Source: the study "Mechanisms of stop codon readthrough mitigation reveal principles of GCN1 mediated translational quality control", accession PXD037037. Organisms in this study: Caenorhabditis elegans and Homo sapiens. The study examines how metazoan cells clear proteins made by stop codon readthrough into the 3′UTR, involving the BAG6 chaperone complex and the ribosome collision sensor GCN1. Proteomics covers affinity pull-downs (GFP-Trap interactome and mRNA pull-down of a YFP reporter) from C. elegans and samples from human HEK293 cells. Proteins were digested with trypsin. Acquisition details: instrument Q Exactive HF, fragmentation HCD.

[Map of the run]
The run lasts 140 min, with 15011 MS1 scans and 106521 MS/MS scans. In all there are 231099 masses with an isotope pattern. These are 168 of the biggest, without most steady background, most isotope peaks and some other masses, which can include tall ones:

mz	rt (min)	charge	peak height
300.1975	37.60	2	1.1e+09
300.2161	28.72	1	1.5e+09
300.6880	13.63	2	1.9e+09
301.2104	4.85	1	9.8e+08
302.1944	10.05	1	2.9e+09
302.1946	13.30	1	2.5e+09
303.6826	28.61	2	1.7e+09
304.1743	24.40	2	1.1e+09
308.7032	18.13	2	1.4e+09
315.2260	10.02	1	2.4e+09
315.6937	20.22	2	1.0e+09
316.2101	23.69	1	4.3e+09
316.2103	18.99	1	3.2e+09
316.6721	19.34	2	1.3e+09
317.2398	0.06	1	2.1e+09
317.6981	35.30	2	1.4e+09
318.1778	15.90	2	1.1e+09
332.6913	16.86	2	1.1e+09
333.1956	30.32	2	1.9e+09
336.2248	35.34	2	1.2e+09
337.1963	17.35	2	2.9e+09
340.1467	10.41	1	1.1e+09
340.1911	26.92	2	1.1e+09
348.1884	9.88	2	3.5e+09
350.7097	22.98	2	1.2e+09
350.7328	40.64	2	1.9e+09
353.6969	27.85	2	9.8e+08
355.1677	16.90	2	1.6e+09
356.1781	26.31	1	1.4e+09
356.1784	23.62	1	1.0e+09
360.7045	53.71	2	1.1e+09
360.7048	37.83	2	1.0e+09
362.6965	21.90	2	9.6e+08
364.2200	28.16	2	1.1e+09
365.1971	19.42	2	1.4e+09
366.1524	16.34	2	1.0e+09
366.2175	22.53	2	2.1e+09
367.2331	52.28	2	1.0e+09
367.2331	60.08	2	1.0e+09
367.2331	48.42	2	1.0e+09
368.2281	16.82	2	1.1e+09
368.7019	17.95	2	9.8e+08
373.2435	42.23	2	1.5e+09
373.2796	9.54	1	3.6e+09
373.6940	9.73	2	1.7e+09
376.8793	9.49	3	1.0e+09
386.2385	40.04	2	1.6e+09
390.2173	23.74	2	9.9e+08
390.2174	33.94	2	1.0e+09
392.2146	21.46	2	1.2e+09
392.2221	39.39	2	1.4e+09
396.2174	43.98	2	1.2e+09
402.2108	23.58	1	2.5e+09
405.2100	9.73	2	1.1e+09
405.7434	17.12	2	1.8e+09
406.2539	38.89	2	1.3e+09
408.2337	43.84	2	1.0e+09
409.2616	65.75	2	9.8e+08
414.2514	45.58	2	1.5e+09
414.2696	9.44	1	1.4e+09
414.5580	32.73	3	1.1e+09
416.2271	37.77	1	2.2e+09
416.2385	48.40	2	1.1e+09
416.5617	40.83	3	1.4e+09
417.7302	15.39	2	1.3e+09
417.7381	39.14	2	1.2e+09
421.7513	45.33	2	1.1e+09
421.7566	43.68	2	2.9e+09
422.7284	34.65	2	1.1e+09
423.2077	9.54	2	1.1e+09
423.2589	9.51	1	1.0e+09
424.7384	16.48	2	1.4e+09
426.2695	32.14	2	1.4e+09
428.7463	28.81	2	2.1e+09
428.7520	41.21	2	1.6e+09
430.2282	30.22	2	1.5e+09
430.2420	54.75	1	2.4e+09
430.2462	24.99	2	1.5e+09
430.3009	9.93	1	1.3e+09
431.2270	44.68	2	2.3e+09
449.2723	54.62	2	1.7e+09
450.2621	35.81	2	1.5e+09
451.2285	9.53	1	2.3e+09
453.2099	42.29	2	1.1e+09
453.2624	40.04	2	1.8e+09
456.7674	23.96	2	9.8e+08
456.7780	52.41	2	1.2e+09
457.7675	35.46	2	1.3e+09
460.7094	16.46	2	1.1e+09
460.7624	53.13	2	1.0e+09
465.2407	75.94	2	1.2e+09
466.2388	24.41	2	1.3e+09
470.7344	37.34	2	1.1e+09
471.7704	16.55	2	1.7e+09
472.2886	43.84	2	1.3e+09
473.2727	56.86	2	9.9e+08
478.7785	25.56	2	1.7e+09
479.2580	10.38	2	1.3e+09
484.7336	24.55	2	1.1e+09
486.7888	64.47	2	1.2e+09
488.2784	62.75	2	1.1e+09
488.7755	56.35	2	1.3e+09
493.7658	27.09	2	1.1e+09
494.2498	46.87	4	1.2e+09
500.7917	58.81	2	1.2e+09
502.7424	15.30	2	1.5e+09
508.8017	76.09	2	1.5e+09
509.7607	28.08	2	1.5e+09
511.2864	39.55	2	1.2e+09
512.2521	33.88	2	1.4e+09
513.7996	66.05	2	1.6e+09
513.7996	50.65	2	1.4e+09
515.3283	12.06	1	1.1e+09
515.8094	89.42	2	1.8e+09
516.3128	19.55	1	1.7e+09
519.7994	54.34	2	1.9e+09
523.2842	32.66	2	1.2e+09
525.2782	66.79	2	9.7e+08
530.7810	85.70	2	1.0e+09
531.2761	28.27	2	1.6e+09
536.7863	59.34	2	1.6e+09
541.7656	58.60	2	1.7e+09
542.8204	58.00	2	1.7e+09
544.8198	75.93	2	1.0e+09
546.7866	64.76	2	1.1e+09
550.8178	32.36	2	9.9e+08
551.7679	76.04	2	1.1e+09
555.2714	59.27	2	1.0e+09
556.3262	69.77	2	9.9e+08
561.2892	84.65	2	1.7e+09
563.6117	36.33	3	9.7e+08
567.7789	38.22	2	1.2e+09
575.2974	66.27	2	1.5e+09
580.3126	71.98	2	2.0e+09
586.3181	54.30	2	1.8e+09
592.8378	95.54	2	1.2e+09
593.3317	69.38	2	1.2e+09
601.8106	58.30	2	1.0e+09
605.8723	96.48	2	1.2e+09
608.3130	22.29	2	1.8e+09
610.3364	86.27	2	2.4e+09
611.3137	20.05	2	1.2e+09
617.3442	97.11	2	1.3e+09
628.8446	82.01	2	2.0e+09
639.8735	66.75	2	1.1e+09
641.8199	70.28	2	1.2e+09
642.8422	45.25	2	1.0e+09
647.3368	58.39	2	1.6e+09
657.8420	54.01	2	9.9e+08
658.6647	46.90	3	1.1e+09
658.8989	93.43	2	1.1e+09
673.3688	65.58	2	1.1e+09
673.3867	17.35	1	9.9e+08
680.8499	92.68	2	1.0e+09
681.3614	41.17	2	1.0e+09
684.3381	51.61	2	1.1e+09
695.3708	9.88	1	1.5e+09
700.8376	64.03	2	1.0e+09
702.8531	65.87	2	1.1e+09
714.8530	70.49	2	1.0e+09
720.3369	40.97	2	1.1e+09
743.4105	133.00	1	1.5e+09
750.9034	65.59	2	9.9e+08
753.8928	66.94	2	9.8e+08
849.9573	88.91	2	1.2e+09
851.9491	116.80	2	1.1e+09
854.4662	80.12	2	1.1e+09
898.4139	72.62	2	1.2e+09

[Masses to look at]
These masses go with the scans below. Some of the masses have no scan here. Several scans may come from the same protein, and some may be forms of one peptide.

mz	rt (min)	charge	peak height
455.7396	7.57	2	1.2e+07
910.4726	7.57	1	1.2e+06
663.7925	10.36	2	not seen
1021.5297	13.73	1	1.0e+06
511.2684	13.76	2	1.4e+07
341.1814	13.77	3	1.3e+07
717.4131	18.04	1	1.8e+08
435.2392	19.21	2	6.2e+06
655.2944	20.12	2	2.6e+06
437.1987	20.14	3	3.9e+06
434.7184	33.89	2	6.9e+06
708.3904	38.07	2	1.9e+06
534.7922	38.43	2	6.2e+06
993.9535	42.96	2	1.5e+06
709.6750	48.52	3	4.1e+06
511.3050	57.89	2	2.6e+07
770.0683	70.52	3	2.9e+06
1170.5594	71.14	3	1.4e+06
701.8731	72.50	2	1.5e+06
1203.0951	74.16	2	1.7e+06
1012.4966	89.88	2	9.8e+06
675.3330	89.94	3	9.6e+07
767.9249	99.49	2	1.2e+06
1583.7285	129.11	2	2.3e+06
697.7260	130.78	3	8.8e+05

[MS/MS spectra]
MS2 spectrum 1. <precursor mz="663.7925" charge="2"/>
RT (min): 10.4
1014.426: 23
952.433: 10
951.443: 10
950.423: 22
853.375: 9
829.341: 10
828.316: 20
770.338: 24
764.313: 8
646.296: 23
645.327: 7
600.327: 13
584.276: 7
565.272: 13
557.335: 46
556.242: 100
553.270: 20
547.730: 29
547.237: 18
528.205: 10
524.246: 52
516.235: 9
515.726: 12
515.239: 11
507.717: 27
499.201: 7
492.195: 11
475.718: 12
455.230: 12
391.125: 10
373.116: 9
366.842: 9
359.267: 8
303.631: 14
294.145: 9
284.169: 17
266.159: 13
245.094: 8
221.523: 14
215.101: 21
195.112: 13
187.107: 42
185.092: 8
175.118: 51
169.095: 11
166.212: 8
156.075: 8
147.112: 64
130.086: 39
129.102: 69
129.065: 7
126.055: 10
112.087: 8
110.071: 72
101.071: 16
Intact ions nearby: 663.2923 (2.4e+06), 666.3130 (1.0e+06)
First choice: VDPPM(ox)GEEGNHK as its M+1 isotope (confident)
Peaks accounted for: imm(H) at 110.07, y1-H2O at 129.10, y1-NH3 at 130.09, y1 at 147.11, a2 at 187.11, int PP at 195.11, b2 at 215.10, int PM(ox) at 245.09, y2-H2O at 266.16, y2 at 284.17, b3-H2O at 294.15, y4 at 455.23, y9-CH4SO++ at 475.72, y9-NH3++ at 499.20, y9++ at 507.72, y10-H2O++ at 547.24, y10-NH3++ at 547.73, b5 at 556.24, y5 at 584.28, y7 at 770.34, y8-CH4SO at 853.38, y9-CH4SO at 950.42, y9 at 1014.43

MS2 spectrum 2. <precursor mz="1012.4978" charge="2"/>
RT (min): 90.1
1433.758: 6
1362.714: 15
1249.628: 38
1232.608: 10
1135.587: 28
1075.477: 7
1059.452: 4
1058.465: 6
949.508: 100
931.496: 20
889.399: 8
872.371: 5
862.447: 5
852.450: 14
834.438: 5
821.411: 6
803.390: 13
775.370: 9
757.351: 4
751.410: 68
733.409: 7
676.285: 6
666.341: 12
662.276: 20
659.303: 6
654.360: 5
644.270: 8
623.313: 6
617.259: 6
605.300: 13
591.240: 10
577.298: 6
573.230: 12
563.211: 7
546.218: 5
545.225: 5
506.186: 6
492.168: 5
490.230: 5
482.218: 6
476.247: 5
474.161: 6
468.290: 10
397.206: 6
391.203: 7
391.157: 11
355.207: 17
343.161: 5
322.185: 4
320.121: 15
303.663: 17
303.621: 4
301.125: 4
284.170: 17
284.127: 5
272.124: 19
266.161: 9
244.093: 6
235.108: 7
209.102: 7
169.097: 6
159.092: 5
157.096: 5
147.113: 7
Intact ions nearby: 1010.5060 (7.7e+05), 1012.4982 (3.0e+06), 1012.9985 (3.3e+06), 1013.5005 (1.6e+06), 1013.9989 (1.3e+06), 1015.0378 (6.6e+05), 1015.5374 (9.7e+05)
First choice: VGDFGDAINWPTPGEIAHK (confident)
Peaks accounted for: y1 at 147.11, b2 at 157.10, imm(W) at 159.09, int AH at 209.10, int GDA at 244.09, y2-H2O at 266.16, b3 at 272.12, y2 at 284.17, int GDF at 320.12, int IAH at 322.19, y3 at 355.21, int FGDA at 391.16, int PGEI at 397.21, y4 at 468.29, b6-H2O at 573.23, b6 at 591.24, int PGEIAH at 605.30, b7-H2O at 644.27, y6 at 654.36, b7 at 662.28, y7-H2O at 733.41, y7 at 751.41, b8-H2O at 757.35, b8 at 775.37, y15++ at 803.39, y8-H2O at 834.44, y8 at 852.45, b9-NH3 at 872.37, b9 at 889.40, y9-H2O at 931.50, y9 at 949.51, b10-NH3 at 1058.47, b10 at 1075.48, y10 at 1135.59, y11-NH3 at 1232.61, y11 at 1249.63, y12 at 1362.71, y13 at 1433.76

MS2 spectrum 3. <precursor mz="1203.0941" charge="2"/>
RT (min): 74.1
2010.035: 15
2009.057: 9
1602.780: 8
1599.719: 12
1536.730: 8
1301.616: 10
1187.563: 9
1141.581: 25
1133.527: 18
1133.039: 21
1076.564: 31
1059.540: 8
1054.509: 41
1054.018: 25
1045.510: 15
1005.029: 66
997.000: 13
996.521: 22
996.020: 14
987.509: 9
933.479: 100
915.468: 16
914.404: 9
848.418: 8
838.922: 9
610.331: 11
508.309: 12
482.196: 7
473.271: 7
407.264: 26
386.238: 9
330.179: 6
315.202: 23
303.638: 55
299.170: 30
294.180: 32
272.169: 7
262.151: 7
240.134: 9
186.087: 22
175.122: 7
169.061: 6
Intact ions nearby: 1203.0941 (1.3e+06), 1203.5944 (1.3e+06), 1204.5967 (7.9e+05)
First choice: NALPPVLTTVNGQS(ph)PPEHSAPAK (confident)
Peaks accounted for: b2-NH3 at 169.06, b2 at 186.09, int APA at 240.13, int PPV at 294.18, b3 at 299.17, y3 at 315.20, y4 at 386.24, int LPPV at 407.26, y5 at 473.27, int PPVLT at 508.31, y6 at 610.33, y9-H2O at 915.47, y9 at 933.48, b20-H3PO4++ at 997.00, y20-H3PO4++ at 1005.03, y20-NH3++ at 1045.51, y20++ at 1054.02, y13-H3PO4 at 1301.62, y15 at 1599.72, y16-H3PO4 at 1602.78, y20-H3PO4 at 2009.06

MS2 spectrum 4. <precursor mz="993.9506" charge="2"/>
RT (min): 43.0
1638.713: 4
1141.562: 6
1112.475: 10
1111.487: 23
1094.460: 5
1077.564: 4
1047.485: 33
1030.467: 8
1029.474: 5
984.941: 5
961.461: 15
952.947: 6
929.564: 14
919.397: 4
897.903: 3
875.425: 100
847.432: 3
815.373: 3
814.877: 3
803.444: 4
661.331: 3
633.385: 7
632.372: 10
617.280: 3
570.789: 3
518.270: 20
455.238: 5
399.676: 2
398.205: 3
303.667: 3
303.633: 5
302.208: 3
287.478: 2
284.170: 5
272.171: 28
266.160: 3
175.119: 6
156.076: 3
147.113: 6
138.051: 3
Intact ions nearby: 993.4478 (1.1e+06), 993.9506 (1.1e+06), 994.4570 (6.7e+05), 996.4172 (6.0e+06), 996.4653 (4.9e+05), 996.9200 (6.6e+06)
First choice: LEDFRVDPPM(ox)GEEGNHK as its M+1 isotope (probable)
Peaks accounted for: y1 at 147.11, y2-H2O at 266.16, y2 at 284.17, y4 at 455.24, int DFRV at 518.27, b5 at 661.33, y14++ at 814.88, y14++ 13C at 815.37, a7 at 847.43, b7 at 875.43, precursor-CH4SO++ at 961.46, precursor-NH3++ at 984.94, y10-CH4SO at 1047.49, y10-NH3 at 1094.46, y10 at 1111.49

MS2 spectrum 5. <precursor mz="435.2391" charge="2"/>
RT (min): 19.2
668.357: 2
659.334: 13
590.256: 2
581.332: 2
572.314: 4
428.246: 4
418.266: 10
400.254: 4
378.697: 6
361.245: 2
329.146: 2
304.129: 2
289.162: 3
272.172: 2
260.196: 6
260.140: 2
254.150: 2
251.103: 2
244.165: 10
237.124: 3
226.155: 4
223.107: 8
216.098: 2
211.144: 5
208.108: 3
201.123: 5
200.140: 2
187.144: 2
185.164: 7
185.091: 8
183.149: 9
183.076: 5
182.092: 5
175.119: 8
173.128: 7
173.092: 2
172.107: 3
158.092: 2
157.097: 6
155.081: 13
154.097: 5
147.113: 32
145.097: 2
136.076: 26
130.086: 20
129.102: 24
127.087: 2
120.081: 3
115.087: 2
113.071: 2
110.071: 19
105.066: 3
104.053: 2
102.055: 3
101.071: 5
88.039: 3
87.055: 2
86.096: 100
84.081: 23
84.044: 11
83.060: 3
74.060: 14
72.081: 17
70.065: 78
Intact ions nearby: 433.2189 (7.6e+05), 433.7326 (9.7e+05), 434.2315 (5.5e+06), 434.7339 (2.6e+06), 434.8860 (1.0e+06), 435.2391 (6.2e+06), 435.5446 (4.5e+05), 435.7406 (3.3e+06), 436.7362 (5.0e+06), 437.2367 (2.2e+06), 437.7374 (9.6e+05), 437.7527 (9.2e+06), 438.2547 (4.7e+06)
First choice: LPSGSPSPK (confident)
Peaks accounted for: imm(P) at 70.07, imm(K-NH3) at 84.08, imm(L/I) at 86.10, y1-H2O at 129.10, y1-NH3 at 130.09, y1 at 147.11, int PS-CO at 157.10, a2 at 183.15, int PS at 185.09, b2 at 211.14, y2-H2O at 226.16, y2 at 244.17, int PSGS at 329.15, y8++ at 378.70, y4 at 428.25, y7 at 659.33

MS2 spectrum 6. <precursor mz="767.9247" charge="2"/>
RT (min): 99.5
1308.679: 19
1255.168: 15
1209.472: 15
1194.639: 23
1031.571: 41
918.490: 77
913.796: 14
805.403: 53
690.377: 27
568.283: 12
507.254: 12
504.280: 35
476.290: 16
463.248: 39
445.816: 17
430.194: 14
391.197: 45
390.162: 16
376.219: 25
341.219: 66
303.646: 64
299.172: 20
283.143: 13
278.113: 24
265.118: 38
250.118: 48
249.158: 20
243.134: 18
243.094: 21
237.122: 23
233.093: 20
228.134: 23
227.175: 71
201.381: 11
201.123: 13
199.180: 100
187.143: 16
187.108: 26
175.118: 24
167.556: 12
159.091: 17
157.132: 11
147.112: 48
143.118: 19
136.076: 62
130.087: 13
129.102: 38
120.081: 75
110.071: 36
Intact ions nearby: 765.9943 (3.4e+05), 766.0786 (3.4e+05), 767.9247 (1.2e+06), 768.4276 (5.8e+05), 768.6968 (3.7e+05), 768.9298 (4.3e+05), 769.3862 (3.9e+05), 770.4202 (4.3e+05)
First choice: LLNYLLDNLSGTAK (confident)
Peaks accounted for: y1-H2O at 129.10, y1-NH3 at 130.09, imm(Y) at 136.08, y1 at 147.11, a2 at 199.18, y2-NH3 at 201.12, b2 at 227.18, int LN at 228.13, int NY-CO at 250.12, int NY at 278.11, b3 at 341.22, y4 at 376.22, int LNY at 391.20, int DNLS at 430.19, y5 at 463.25, b4 at 504.28, y7 at 690.38, y8 at 805.40, y9 at 918.49, y10 at 1031.57, y11 at 1194.64, y12 at 1308.68

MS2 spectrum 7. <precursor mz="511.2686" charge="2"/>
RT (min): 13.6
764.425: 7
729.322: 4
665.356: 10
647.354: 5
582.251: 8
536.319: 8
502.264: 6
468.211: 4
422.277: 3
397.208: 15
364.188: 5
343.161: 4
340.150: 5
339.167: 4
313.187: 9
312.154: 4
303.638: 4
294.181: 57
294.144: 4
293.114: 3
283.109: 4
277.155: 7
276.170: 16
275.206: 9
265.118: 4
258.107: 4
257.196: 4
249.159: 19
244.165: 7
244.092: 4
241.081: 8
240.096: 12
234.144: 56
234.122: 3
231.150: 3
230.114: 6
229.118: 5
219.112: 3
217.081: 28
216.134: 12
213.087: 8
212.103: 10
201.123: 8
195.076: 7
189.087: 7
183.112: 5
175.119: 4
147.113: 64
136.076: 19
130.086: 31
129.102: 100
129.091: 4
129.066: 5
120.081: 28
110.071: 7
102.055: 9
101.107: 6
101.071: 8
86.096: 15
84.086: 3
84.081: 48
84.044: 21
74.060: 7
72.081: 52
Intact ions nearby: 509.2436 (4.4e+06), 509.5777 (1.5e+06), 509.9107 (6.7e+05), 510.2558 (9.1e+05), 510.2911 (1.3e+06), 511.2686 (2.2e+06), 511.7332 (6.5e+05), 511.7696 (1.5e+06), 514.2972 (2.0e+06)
First choice: QEVENFKK (confident)
Peaks accounted for: imm(V) at 72.08, imm(E-H2O) at 84.04, imm(K-NH3) at 84.08, a1 at 101.07, imm(K) at 101.11, imm(E) at 102.06, imm(F) at 120.08, y1-H2O at 129.10, y1-NH3 at 130.09, y1 at 147.11, a2 at 230.11, b2-H2O at 240.10, b2-NH3 at 241.08, y2-H2O at 257.20, b2 at 258.11, y2 at 275.21, b3-H2O at 339.17, b3-NH3 at 340.15, int VEN at 343.16, y3 at 422.28, b4-H2O at 468.21, precursor-H2O++ at 502.26, y4 at 536.32, b5-H2O at 582.25, y5-H2O at 647.35, y5 at 665.36, b6-H2O at 729.32, y6 at 764.43

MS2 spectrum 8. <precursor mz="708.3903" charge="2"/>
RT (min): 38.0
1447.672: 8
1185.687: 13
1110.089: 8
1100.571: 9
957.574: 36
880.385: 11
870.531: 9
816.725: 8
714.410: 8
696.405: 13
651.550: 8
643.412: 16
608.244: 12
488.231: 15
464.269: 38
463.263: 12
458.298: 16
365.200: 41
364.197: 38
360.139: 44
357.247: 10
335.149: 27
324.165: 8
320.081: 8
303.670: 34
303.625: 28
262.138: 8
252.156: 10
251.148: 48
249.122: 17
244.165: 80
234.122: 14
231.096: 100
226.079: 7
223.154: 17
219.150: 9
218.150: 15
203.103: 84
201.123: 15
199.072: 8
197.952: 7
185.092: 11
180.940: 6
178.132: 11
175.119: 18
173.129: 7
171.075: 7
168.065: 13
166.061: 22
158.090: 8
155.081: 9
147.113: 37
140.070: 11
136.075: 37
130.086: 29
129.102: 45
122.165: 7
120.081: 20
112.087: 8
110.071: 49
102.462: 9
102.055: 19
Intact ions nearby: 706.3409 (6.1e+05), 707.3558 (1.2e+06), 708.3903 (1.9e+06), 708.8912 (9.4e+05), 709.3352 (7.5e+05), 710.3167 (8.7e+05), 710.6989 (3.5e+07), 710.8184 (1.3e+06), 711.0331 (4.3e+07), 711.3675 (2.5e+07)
First choice: TEEVSNLK(cam)TLPK (probable)
Peaks accounted for: imm(E) at 102.06, y1-H2O at 129.10, y1-NH3 at 130.09, y1 at 147.11, a2 at 203.10, b2 at 231.10, y2 at 244.17, y3 at 357.25, b3 at 360.14, y4 at 458.30, y5 at 643.41, y7 at 870.53, y8 at 957.57, y10 at 1185.69

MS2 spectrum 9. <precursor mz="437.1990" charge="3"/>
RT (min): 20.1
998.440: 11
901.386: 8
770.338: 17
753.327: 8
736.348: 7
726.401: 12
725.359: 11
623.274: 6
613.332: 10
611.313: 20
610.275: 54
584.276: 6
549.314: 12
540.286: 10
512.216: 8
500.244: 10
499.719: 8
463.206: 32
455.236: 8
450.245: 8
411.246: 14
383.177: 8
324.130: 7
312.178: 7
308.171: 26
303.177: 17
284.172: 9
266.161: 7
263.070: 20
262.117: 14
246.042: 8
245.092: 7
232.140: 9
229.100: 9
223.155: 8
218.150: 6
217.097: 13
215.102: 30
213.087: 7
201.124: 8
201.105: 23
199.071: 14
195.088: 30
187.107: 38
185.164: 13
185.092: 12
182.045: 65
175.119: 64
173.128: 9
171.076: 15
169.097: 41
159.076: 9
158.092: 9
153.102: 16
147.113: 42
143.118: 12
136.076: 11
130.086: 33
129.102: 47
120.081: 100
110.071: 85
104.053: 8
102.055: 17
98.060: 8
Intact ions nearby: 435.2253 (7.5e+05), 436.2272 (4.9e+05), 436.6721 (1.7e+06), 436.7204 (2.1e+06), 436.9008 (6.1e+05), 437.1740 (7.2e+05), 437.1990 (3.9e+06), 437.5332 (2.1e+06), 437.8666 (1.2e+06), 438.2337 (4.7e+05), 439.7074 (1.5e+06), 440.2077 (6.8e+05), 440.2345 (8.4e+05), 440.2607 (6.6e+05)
First choice: VDPPMGEEGNHK (confident)
Peaks accounted for: imm(E) at 102.06, imm(M) at 104.05, imm(H) at 110.07, y1-H2O at 129.10, y1-NH3 at 130.09, y1 at 147.11, a2 at 187.11, b2 at 215.10, y2-H2O at 266.16, y2 at 284.17, int PPMG at 383.18, y4 at 455.24, y9++ at 499.72, int PPMGE at 512.22, y5 at 584.28, y7-NH3 at 753.33, y7 at 770.34, y8 at 901.39, y9 at 998.44

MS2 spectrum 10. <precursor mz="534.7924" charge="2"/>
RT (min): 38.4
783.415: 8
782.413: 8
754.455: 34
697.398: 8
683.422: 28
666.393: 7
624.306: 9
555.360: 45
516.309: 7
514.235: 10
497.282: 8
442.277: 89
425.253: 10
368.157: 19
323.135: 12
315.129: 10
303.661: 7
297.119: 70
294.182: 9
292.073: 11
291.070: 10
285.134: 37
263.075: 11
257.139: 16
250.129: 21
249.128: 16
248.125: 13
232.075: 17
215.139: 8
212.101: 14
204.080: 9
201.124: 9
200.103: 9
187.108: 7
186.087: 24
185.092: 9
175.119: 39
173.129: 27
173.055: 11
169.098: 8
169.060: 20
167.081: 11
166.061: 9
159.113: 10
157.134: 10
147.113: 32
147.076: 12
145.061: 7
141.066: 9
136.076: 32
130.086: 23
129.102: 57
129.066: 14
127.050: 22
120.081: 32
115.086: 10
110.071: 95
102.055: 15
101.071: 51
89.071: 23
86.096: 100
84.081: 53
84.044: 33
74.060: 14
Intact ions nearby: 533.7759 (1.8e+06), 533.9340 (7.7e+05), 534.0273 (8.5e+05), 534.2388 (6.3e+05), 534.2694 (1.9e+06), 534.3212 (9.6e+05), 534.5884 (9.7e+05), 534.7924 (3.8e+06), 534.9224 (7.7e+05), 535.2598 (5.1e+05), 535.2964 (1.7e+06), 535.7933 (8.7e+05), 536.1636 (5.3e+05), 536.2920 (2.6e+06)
First choice: EGQAQLPAVR (confident)
Peaks accounted for: imm(E-H2O) at 84.04, imm(L/I) at 86.10, imm(Q) at 101.07, a1 at 102.06, b2-H2O at 169.06, y1 at 175.12, b3-H2O at 297.12, b3 at 315.13, b4-H2O at 368.16, y4-NH3 at 425.25, y4 at 442.28, y5 at 555.36, y6-NH3 at 666.39, y6 at 683.42, y7 at 754.46

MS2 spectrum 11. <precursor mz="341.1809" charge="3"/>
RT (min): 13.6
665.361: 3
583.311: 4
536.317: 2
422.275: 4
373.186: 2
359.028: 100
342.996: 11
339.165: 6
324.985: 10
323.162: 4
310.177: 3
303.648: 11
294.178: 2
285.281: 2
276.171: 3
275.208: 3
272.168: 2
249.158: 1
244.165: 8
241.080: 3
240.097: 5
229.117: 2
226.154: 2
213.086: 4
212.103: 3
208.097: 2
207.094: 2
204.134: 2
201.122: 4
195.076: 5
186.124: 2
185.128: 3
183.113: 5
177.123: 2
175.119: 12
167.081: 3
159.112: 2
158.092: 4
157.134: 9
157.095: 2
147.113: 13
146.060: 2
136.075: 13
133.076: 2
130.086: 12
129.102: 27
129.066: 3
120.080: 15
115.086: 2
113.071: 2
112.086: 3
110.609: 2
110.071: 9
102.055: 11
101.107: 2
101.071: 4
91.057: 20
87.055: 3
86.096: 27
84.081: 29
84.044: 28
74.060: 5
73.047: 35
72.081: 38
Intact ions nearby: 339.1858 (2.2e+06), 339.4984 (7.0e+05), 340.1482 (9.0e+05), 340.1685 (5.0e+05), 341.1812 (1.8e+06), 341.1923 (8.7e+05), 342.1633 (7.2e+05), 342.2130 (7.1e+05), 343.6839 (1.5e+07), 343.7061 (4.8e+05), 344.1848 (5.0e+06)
The same neutral mass as scan 7, in a different charge state and at about the same time. The peaks in common include that scan's y1, y2, y3, y4 and y5.
First choice: QEVENFKK (confident)
Peaks accounted for: imm(V) at 72.08, y1++ at 74.06, imm(E-H2O) at 84.04, imm(K-NH3) at 84.08, imm(N) at 87.06, a1 at 101.07, imm(K) at 101.11, imm(E) at 102.06, imm(F) at 120.08, y1-H2O at 129.10, y1-NH3 at 130.09, y1 at 147.11, b2-H2O at 240.10, b2-NH3 at 241.08, y2 at 275.21, b3-H2O at 339.17, y3 at 422.28, y4 at 536.32, y5 at 665.36

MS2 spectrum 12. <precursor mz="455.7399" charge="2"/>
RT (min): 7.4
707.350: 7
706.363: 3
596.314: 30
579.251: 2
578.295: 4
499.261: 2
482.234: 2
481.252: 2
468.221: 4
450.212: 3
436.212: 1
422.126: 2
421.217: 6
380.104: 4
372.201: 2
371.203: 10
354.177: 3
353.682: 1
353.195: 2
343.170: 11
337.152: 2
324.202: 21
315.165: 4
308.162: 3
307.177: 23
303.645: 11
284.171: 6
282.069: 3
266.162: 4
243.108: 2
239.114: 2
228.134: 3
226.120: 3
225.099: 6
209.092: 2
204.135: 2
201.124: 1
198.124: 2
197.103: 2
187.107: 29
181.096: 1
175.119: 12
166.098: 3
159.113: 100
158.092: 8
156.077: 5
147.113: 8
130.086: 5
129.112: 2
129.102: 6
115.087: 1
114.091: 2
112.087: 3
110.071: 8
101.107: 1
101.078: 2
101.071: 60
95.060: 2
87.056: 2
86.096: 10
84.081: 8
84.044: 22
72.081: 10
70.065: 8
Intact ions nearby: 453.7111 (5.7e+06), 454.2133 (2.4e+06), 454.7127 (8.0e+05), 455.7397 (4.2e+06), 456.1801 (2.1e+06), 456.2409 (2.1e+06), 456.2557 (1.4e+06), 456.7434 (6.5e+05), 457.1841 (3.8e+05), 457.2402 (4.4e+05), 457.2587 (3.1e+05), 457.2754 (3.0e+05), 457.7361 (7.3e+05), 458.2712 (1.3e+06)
First choice: SVQPQSHK (confident)
Peaks accounted for: imm(P) at 70.07, imm(V) at 72.08, imm(Q-NH3) at 84.04, imm(K-NH3) at 84.08, imm(Q) at 101.07, imm(K) at 101.11, imm(H) at 110.07, y1-H2O at 129.10, y1-NH3 at 130.09, y1 at 147.11, a2 at 159.11, b2 at 187.11, int SH-CO at 197.10, int QP-CO at 198.12, int SH at 225.10, int QP at 226.12, int VQ at 228.13, y2-H2O at 266.16, y2 at 284.17, b3 at 315.17, y3-H2O at 353.20, y6-H2O++ at 353.68, y3-NH3 at 354.18, y3 at 371.20, int PQSH at 450.21, y4-H2O at 481.25, y4-NH3 at 482.23, y4 at 499.26, y5 at 596.31, y6-H2O at 706.36, y6-NH3 at 707.35

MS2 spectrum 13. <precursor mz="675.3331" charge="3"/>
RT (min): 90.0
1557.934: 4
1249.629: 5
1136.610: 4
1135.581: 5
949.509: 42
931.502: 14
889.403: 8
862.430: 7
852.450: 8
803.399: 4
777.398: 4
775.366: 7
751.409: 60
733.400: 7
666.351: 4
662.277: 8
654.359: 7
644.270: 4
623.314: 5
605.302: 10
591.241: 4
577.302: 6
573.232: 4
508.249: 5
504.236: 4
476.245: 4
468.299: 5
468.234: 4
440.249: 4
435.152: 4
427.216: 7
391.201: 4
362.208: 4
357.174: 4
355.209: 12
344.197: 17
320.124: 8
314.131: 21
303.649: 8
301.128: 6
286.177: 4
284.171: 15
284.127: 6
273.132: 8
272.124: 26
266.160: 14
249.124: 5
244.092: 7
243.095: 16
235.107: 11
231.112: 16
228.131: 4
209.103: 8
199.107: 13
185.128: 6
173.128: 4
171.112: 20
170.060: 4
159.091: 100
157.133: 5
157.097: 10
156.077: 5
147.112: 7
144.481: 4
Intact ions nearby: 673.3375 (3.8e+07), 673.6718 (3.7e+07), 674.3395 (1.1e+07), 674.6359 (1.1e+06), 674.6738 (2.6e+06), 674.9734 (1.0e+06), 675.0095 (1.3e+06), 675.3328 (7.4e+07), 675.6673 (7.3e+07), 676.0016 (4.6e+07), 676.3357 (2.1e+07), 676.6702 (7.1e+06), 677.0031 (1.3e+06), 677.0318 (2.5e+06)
Same neutral mass as scan 2, at another charge and at about the same time. Shared peaks include that scan's y3, y6, y7, y8, y9, y10, y11 and y15++.
First choice: VGDFGDAINWPTPGEIAHK (confident)
Peaks accounted for: y1 at 147.11, b2 at 157.10, int AI-CO at 157.13, imm(W) at 159.09, int PT-CO at 171.11, int AI at 185.13, int PT at 199.11, int AH at 209.10, int GDA at 244.09, y2-H2O at 266.16, b3 at 272.12, int NW-CO at 273.13, y2 at 284.17, int NW at 301.13, int GDF at 320.12, y3 at 355.21, int GDAI at 357.17, int DFGD at 435.15, b6-H2O at 573.23, b6 at 591.24, int PGEIAH at 605.30, b7-H2O at 644.27, y6 at 654.36, b7 at 662.28, y7-H2O at 733.40, y7 at 751.41, b8 at 775.37, y15++ at 803.40, y8 at 852.45, b9 at 889.40, y9-H2O at 931.50, y9 at 949.51, y10 at 1135.58, y11 at 1249.63

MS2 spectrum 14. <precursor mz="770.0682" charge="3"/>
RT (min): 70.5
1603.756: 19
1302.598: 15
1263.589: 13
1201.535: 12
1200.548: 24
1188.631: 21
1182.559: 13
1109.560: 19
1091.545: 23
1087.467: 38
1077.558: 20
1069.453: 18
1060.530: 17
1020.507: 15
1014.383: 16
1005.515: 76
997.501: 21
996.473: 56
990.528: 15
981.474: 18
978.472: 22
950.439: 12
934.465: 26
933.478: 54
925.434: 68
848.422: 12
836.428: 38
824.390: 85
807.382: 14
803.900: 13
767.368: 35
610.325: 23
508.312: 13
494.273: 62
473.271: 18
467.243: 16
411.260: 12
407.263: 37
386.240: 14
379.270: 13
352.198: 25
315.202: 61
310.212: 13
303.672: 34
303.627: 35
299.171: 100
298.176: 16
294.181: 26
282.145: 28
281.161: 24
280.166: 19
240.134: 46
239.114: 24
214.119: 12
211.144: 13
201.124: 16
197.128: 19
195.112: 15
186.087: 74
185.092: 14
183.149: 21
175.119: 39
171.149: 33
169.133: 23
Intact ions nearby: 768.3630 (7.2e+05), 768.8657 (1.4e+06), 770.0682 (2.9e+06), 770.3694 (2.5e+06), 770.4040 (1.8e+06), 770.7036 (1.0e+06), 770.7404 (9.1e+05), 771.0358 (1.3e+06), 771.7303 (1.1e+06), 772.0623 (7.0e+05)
First choice: NALPPVLTTVN(-nh3)GQSPPEHSAPAK (possible); else NALPPVLTTVNGQ(-nh3)SPPEHSAPAK (unlikely)
Peaks accounted for, taking the likeliest candidate: b2 at 186.09, y2-NH3 at 201.12, int APA at 240.13, b3-H2O at 281.16, b3-NH3 at 282.15, int PPV at 294.18, y3-NH3 at 298.18, b3 at 299.17, int PVL at 310.21, y3 at 315.20, y4 at 386.24, int LPPV at 407.26, int PVLT at 411.26, y9++ at 467.24, y5 at 473.27, int PPVLT at 508.31, y6 at 610.33, y8 at 836.43, y9 at 933.48, b20++ at 997.50, y20++ at 1005.52, y10 at 1020.51, y13 at 1302.60, y16 at 1603.76

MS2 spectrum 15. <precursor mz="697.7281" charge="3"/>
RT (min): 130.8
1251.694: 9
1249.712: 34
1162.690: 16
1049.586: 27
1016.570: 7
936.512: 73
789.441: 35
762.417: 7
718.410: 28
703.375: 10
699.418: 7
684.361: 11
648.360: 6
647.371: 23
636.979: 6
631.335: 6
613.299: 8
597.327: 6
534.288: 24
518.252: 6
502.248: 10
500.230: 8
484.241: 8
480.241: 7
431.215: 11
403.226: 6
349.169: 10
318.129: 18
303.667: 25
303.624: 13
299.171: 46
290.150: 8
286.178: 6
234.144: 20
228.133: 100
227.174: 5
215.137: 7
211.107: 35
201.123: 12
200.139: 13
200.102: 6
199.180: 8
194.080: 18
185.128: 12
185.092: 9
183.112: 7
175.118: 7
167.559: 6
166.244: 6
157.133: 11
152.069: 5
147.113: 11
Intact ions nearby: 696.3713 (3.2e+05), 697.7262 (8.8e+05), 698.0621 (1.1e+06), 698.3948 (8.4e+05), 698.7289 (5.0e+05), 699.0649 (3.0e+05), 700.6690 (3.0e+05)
First choice: VQALTTDISLIFAALK(cam)DSK (likely)
Peaks accounted for: y1 at 147.11, int AL-CO at 157.13, int IS-H2O at 183.11, int AL at 185.13, int LI-CO at 199.18, int QA at 200.10, a2 at 200.14, int IS at 201.12, b2-NH3 at 211.11, int LT at 215.14, int LI at 227.17, b2 at 228.13, y2 at 234.14, int ALT at 286.18, int FAA at 290.15, b3 at 299.17, int TTD at 318.13, y3 at 349.17, int LTTD at 431.22, y4 at 534.29, b6-NH3 at 597.33, y5 at 647.37, y6 at 718.41, y7 at 789.44, y8 at 936.51, y9 at 1049.59, y10 at 1162.69, y11 at 1249.71

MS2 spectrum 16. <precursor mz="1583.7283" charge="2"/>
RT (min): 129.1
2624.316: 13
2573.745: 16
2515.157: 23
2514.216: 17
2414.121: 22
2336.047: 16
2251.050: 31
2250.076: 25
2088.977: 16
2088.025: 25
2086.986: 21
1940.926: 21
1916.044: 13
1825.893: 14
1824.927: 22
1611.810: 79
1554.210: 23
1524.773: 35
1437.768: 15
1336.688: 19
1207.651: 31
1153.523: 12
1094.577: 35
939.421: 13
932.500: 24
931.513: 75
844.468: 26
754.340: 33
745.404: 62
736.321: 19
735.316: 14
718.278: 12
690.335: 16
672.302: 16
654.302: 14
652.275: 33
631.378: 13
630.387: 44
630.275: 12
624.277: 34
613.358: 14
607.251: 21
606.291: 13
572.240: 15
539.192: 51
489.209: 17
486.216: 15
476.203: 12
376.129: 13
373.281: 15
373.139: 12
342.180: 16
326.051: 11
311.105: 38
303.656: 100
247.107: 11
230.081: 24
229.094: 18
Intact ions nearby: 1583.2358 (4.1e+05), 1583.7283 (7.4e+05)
First choice: YM(ox)NNITYYFDN(deam)VSSTELYSVDQELLK (probable)
Peaks accounted for: int NN at 229.09, b2-CH4SO at 247.11, b2 at 311.11, y3 at 373.28, int M(ox)NN at 376.13, int DQEL at 486.22, int M(ox)NNI at 489.21, b4 at 539.19, y5-NH3 at 613.36, a5 at 624.28, y5 at 630.39, b5 at 652.28, b6-H2O at 735.32, y6 at 745.40, y7 at 844.47, y8 at 931.51, y9 at 1094.58, y10 at 1207.65, y11 at 1336.69, y12 at 1437.77, y13 at 1524.77, y14 at 1611.81, y16 at 1825.89, y17 at 1940.93, y18 at 2088.03, y19 at 2251.05, y20 at 2414.12, y21 at 2515.16

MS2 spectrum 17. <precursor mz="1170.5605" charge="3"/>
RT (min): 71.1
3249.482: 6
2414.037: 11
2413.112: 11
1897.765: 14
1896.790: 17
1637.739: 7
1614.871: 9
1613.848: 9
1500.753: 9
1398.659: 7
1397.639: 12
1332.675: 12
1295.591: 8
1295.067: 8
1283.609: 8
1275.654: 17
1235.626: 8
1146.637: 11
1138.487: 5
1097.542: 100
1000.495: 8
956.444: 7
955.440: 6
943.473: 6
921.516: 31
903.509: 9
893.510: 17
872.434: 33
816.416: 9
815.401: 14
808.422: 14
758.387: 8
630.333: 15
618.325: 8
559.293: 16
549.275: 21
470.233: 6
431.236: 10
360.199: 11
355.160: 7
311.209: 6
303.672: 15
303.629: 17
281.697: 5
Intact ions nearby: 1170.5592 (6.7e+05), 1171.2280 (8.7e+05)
First choice: ESPRPLQLPGAEGPAISD(-h2o)GEEGGGEPGAGGGAAGAAGAGR (possible); else ESPRPLQLPGAEGPAISDGE(-h2o)EGGGEPGAGGGAAGAAGAGR (unlikely); else ESPRPLQLPGAEGPAISDGEE(-h2o)GGGEPGAGGGAAGAAGAGR (unlikely); else ESPRPLQLPGAEGPAIS(-h2o)DGEEGGGEPGAGGGAAGAAGAGR (unlikely)
Peaks accounted for, taking the likeliest candidate: int PGAE at 355.16, y4 at 360.20, y5 at 431.24, b4 at 470.23, y15++ at 549.28, y7 at 559.29, y8 at 630.33, y10 at 758.39, b7 at 808.42, y11 at 815.40, y12 at 872.43, b8-H2O at 903.51, b8 at 921.52, y13 at 943.47, y14 at 1000.50, y15 at 1097.54, b11 at 1146.64, b12 at 1275.65, y17 at 1283.61, y32++ at 1295.07, b13 at 1332.68, y19 at 1397.64, b15 at 1500.75, b16 at 1613.85, y21-H2O at 1637.74, y24 at 1896.79, b25 at 2413.11

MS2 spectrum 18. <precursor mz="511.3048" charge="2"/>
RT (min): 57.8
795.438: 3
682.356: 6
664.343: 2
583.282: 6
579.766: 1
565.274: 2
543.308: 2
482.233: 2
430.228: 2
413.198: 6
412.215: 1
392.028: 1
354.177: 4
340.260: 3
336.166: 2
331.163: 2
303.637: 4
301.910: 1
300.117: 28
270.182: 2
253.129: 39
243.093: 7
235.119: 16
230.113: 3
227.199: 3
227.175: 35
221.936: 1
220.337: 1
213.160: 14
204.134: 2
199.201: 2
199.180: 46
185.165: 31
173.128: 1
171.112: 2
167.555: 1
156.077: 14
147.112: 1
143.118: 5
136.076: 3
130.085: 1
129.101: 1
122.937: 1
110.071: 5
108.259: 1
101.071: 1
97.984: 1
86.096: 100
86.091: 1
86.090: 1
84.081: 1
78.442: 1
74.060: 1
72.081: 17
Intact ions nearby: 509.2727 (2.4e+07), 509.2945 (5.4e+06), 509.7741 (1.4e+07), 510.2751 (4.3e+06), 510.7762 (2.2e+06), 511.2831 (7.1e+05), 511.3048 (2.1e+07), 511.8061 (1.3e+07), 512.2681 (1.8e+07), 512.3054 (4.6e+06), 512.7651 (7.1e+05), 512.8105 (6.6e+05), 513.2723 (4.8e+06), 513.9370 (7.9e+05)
First choice: ILIVTQTPH (confident)
Peaks accounted for: imm(V) at 72.08, imm(T) at 74.06, imm(L/I) at 86.10, imm(Q) at 101.07, imm(H) at 110.07, y1 at 156.08, int IV-CO at 185.17, a2 at 199.18, int IV at 213.16, b2 at 227.18, int TQ at 230.11, y2-H2O at 235.12, y2 at 253.13, int TQT at 331.16, y3-H2O at 336.17, b3 at 340.26, y3 at 354.18, int VTQT at 430.23, y4 at 482.23, y5-H2O at 565.27, y5 at 583.28, y6-H2O at 664.34, y6 at 682.36, y7 at 795.44

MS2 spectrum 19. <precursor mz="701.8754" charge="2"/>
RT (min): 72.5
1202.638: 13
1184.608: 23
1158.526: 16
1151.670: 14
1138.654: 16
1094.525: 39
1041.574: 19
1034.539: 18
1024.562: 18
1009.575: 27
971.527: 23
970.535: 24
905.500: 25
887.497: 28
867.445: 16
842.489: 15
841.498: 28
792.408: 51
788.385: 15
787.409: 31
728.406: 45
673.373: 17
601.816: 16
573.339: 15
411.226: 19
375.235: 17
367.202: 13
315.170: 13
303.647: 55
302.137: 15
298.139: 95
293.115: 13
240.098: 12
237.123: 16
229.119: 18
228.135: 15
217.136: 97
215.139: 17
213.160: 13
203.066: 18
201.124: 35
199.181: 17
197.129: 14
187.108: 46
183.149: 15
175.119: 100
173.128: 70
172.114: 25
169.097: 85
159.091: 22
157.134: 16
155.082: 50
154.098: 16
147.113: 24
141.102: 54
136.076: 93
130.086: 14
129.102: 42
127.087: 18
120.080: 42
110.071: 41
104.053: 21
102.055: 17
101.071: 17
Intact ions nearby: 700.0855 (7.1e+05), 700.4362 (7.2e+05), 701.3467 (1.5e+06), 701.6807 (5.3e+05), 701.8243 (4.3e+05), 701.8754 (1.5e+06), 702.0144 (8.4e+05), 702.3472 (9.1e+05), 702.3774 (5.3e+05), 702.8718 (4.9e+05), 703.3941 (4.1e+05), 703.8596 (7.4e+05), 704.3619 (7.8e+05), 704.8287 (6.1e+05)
First choice: SLPAELGNM(ox)VSLR (probable)
Peaks accounted for: imm(E) at 102.06, imm(M) at 104.05, a2 at 173.13, y1 at 175.12, b2 at 201.12, int PAE at 298.14, y3 at 375.24, int LPAE at 411.23, y11++ at 601.82, y7-CH4SO at 728.41, y7 at 792.41, y8-CH4SO at 841.50, y8-H2O at 887.50, y8 at 905.50, y9-CH4SO at 970.54, y9 at 1034.54, y10-CH4SO at 1041.57, y11-H2O at 1184.61, y11 at 1202.64

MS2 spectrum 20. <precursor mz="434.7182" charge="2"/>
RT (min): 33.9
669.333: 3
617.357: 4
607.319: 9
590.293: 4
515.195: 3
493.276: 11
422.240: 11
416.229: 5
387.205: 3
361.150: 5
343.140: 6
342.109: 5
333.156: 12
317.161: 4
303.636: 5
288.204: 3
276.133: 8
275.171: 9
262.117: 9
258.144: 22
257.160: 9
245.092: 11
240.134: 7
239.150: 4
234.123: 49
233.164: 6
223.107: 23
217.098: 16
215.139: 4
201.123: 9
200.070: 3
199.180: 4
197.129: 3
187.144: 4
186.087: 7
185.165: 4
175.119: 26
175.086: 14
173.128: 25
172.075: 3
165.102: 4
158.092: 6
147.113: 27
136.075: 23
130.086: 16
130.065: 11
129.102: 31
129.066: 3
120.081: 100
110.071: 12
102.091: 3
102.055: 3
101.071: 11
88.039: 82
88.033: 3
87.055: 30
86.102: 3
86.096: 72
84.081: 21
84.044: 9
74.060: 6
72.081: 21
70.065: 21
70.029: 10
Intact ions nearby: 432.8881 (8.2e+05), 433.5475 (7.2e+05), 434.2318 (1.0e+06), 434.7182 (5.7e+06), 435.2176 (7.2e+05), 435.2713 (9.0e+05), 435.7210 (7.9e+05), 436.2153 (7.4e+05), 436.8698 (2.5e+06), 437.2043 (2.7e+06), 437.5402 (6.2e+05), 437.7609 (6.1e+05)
First choice: NFNAFQK (confident)
Peaks accounted for: imm(Q-NH3) at 84.04, imm(K-NH3) at 84.08, a1 at 87.06, imm(Q) at 101.07, imm(F) at 120.08, y1-H2O at 129.10, y1-NH3 at 130.09, y1 at 147.11, a2 at 234.12, b2-NH3 at 245.09, y2-H2O at 257.16, y2-NH3 at 258.14, b2 at 262.12, y2 at 275.17, int FNA at 333.16, y3 at 422.24, y4 at 493.28, y5-NH3 at 590.29, y5 at 607.32

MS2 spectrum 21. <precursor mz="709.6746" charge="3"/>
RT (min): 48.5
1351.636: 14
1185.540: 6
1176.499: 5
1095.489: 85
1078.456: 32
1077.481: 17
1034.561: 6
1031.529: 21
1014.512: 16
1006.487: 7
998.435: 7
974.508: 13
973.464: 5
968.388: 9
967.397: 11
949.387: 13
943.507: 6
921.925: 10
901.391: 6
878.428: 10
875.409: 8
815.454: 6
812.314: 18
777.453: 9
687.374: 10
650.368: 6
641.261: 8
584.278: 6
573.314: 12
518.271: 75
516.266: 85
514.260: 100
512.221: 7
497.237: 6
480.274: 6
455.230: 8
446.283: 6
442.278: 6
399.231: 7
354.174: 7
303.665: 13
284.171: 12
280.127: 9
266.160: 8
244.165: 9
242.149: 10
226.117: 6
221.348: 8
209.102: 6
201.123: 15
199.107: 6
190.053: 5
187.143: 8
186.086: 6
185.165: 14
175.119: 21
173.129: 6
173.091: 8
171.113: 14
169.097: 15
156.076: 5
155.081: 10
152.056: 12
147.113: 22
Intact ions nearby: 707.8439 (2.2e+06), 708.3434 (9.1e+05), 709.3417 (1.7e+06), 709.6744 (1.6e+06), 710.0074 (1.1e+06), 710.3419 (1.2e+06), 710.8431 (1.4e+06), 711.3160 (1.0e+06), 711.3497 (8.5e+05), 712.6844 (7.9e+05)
First choice: RLEDFRVDPPMGEEGNHK as its M+1 isotope (confident)
Peaks accounted for: y1 at 147.11, y2-H2O at 266.16, y2 at 284.17, b3 at 399.23, b4-NH3 at 497.24, b4 at 514.26, b8++ at 516.27, int DFRV at 518.27, y5 at 584.28, int PPMGEE at 641.26, y8 at 901.39, b16++ at 921.93, y9 at 998.44, b8 at 1031.53, y10-H2O at 1077.48, y10-NH3 at 1078.46, y10 at 1095.49

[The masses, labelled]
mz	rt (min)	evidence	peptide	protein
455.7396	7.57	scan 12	SVQPQSHK	LARP1
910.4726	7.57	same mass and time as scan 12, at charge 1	SVQPQSHK	LARP1
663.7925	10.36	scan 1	VDPPM(ox)GEEGNHK as its M+1 isotope	LARP1
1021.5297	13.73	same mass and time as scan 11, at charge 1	QEVENFKK	LARP1 (or a close relative)
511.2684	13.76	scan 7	QEVENFKK	LARP1 (or a close relative)
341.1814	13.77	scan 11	QEVENFKK	LARP1 (or a close relative)
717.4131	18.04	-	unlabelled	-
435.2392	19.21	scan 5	LPSGSPSPK	USP36
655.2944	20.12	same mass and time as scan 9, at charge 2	VDPPMGEEGNHK	LARP1
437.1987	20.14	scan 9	VDPPMGEEGNHK	LARP1
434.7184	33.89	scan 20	NFNAFQK	USP36
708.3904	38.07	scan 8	TEEVSNLK(cam)TLPK	LARP1
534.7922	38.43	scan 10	EGQAQLPAVR	USP36
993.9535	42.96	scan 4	LEDFRVDPPM(ox)GEEGNHK as its M+1 isotope	LARP1
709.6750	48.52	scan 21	RLEDFRVDPPMGEEGNHK as its M+1 isotope	LARP1
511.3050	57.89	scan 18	ILIVTQTPH	LARP1
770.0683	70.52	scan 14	NALPPVLTTVN(-nh3)GQSPPEHSAPAK (only a guess)	LARP1, if the peptide is right
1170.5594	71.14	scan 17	ESPRPLQLPGAEGPAISD(-h2o)GEEGGGEPGAGGGAAGAAGAGR (site uncertain)	LARP1
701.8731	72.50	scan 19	SLPAELGNM(ox)VSLR	CNOT6 (or a close relative)
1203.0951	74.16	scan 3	NALPPVLTTVNGQS(ph)PPEHSAPAK	LARP1
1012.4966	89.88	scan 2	VGDFGDAINWPTPGEIAHK	LARP1
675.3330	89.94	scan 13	VGDFGDAINWPTPGEIAHK	LARP1
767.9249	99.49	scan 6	LLNYLLDNLSGTAK	CNOT6
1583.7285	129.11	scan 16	YM(ox)NNITYYFDN(deam)VSSTELYSVDQELLK	LARP1
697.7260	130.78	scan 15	VQALTTDISLIFAALK(cam)DSK (uncertain)	LARP1, if the peptide is right

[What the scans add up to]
- Scans 1, 2, 3, 4, 7, 8, 9, 11, 12, 13, 16, 17, 18 and 21: 11 peptides of La-related protein 1 (LARP1, Q6PKG0, Homo sapiens). These scans cover residues 74-113, 130-152, 167-193, 379-404, 532-543, 643-651, 704-711 and 1020-1037 of its 1096 residues. 1 of the peptides could also come from a close relative. Scans 14 and 15 may belong here too.
- Scans 5, 10 and 20: 3 peptides of Ubiquitin carboxyl-terminal hydrolase 36 (USP36, Q9P275, Homo sapiens). These scans cover residues 509-517, 877-886 and 1094-1100 of its 1123 residues.
- Scans 6 and 19: 2 peptides of CCR4-NOT transcription complex subunit 6 (CNOT6, Q9ULM6, Homo sapiens). These scans cover residues 88-100 and 149-162 of its 557 residues. 1 of the peptides could also come from a close relative.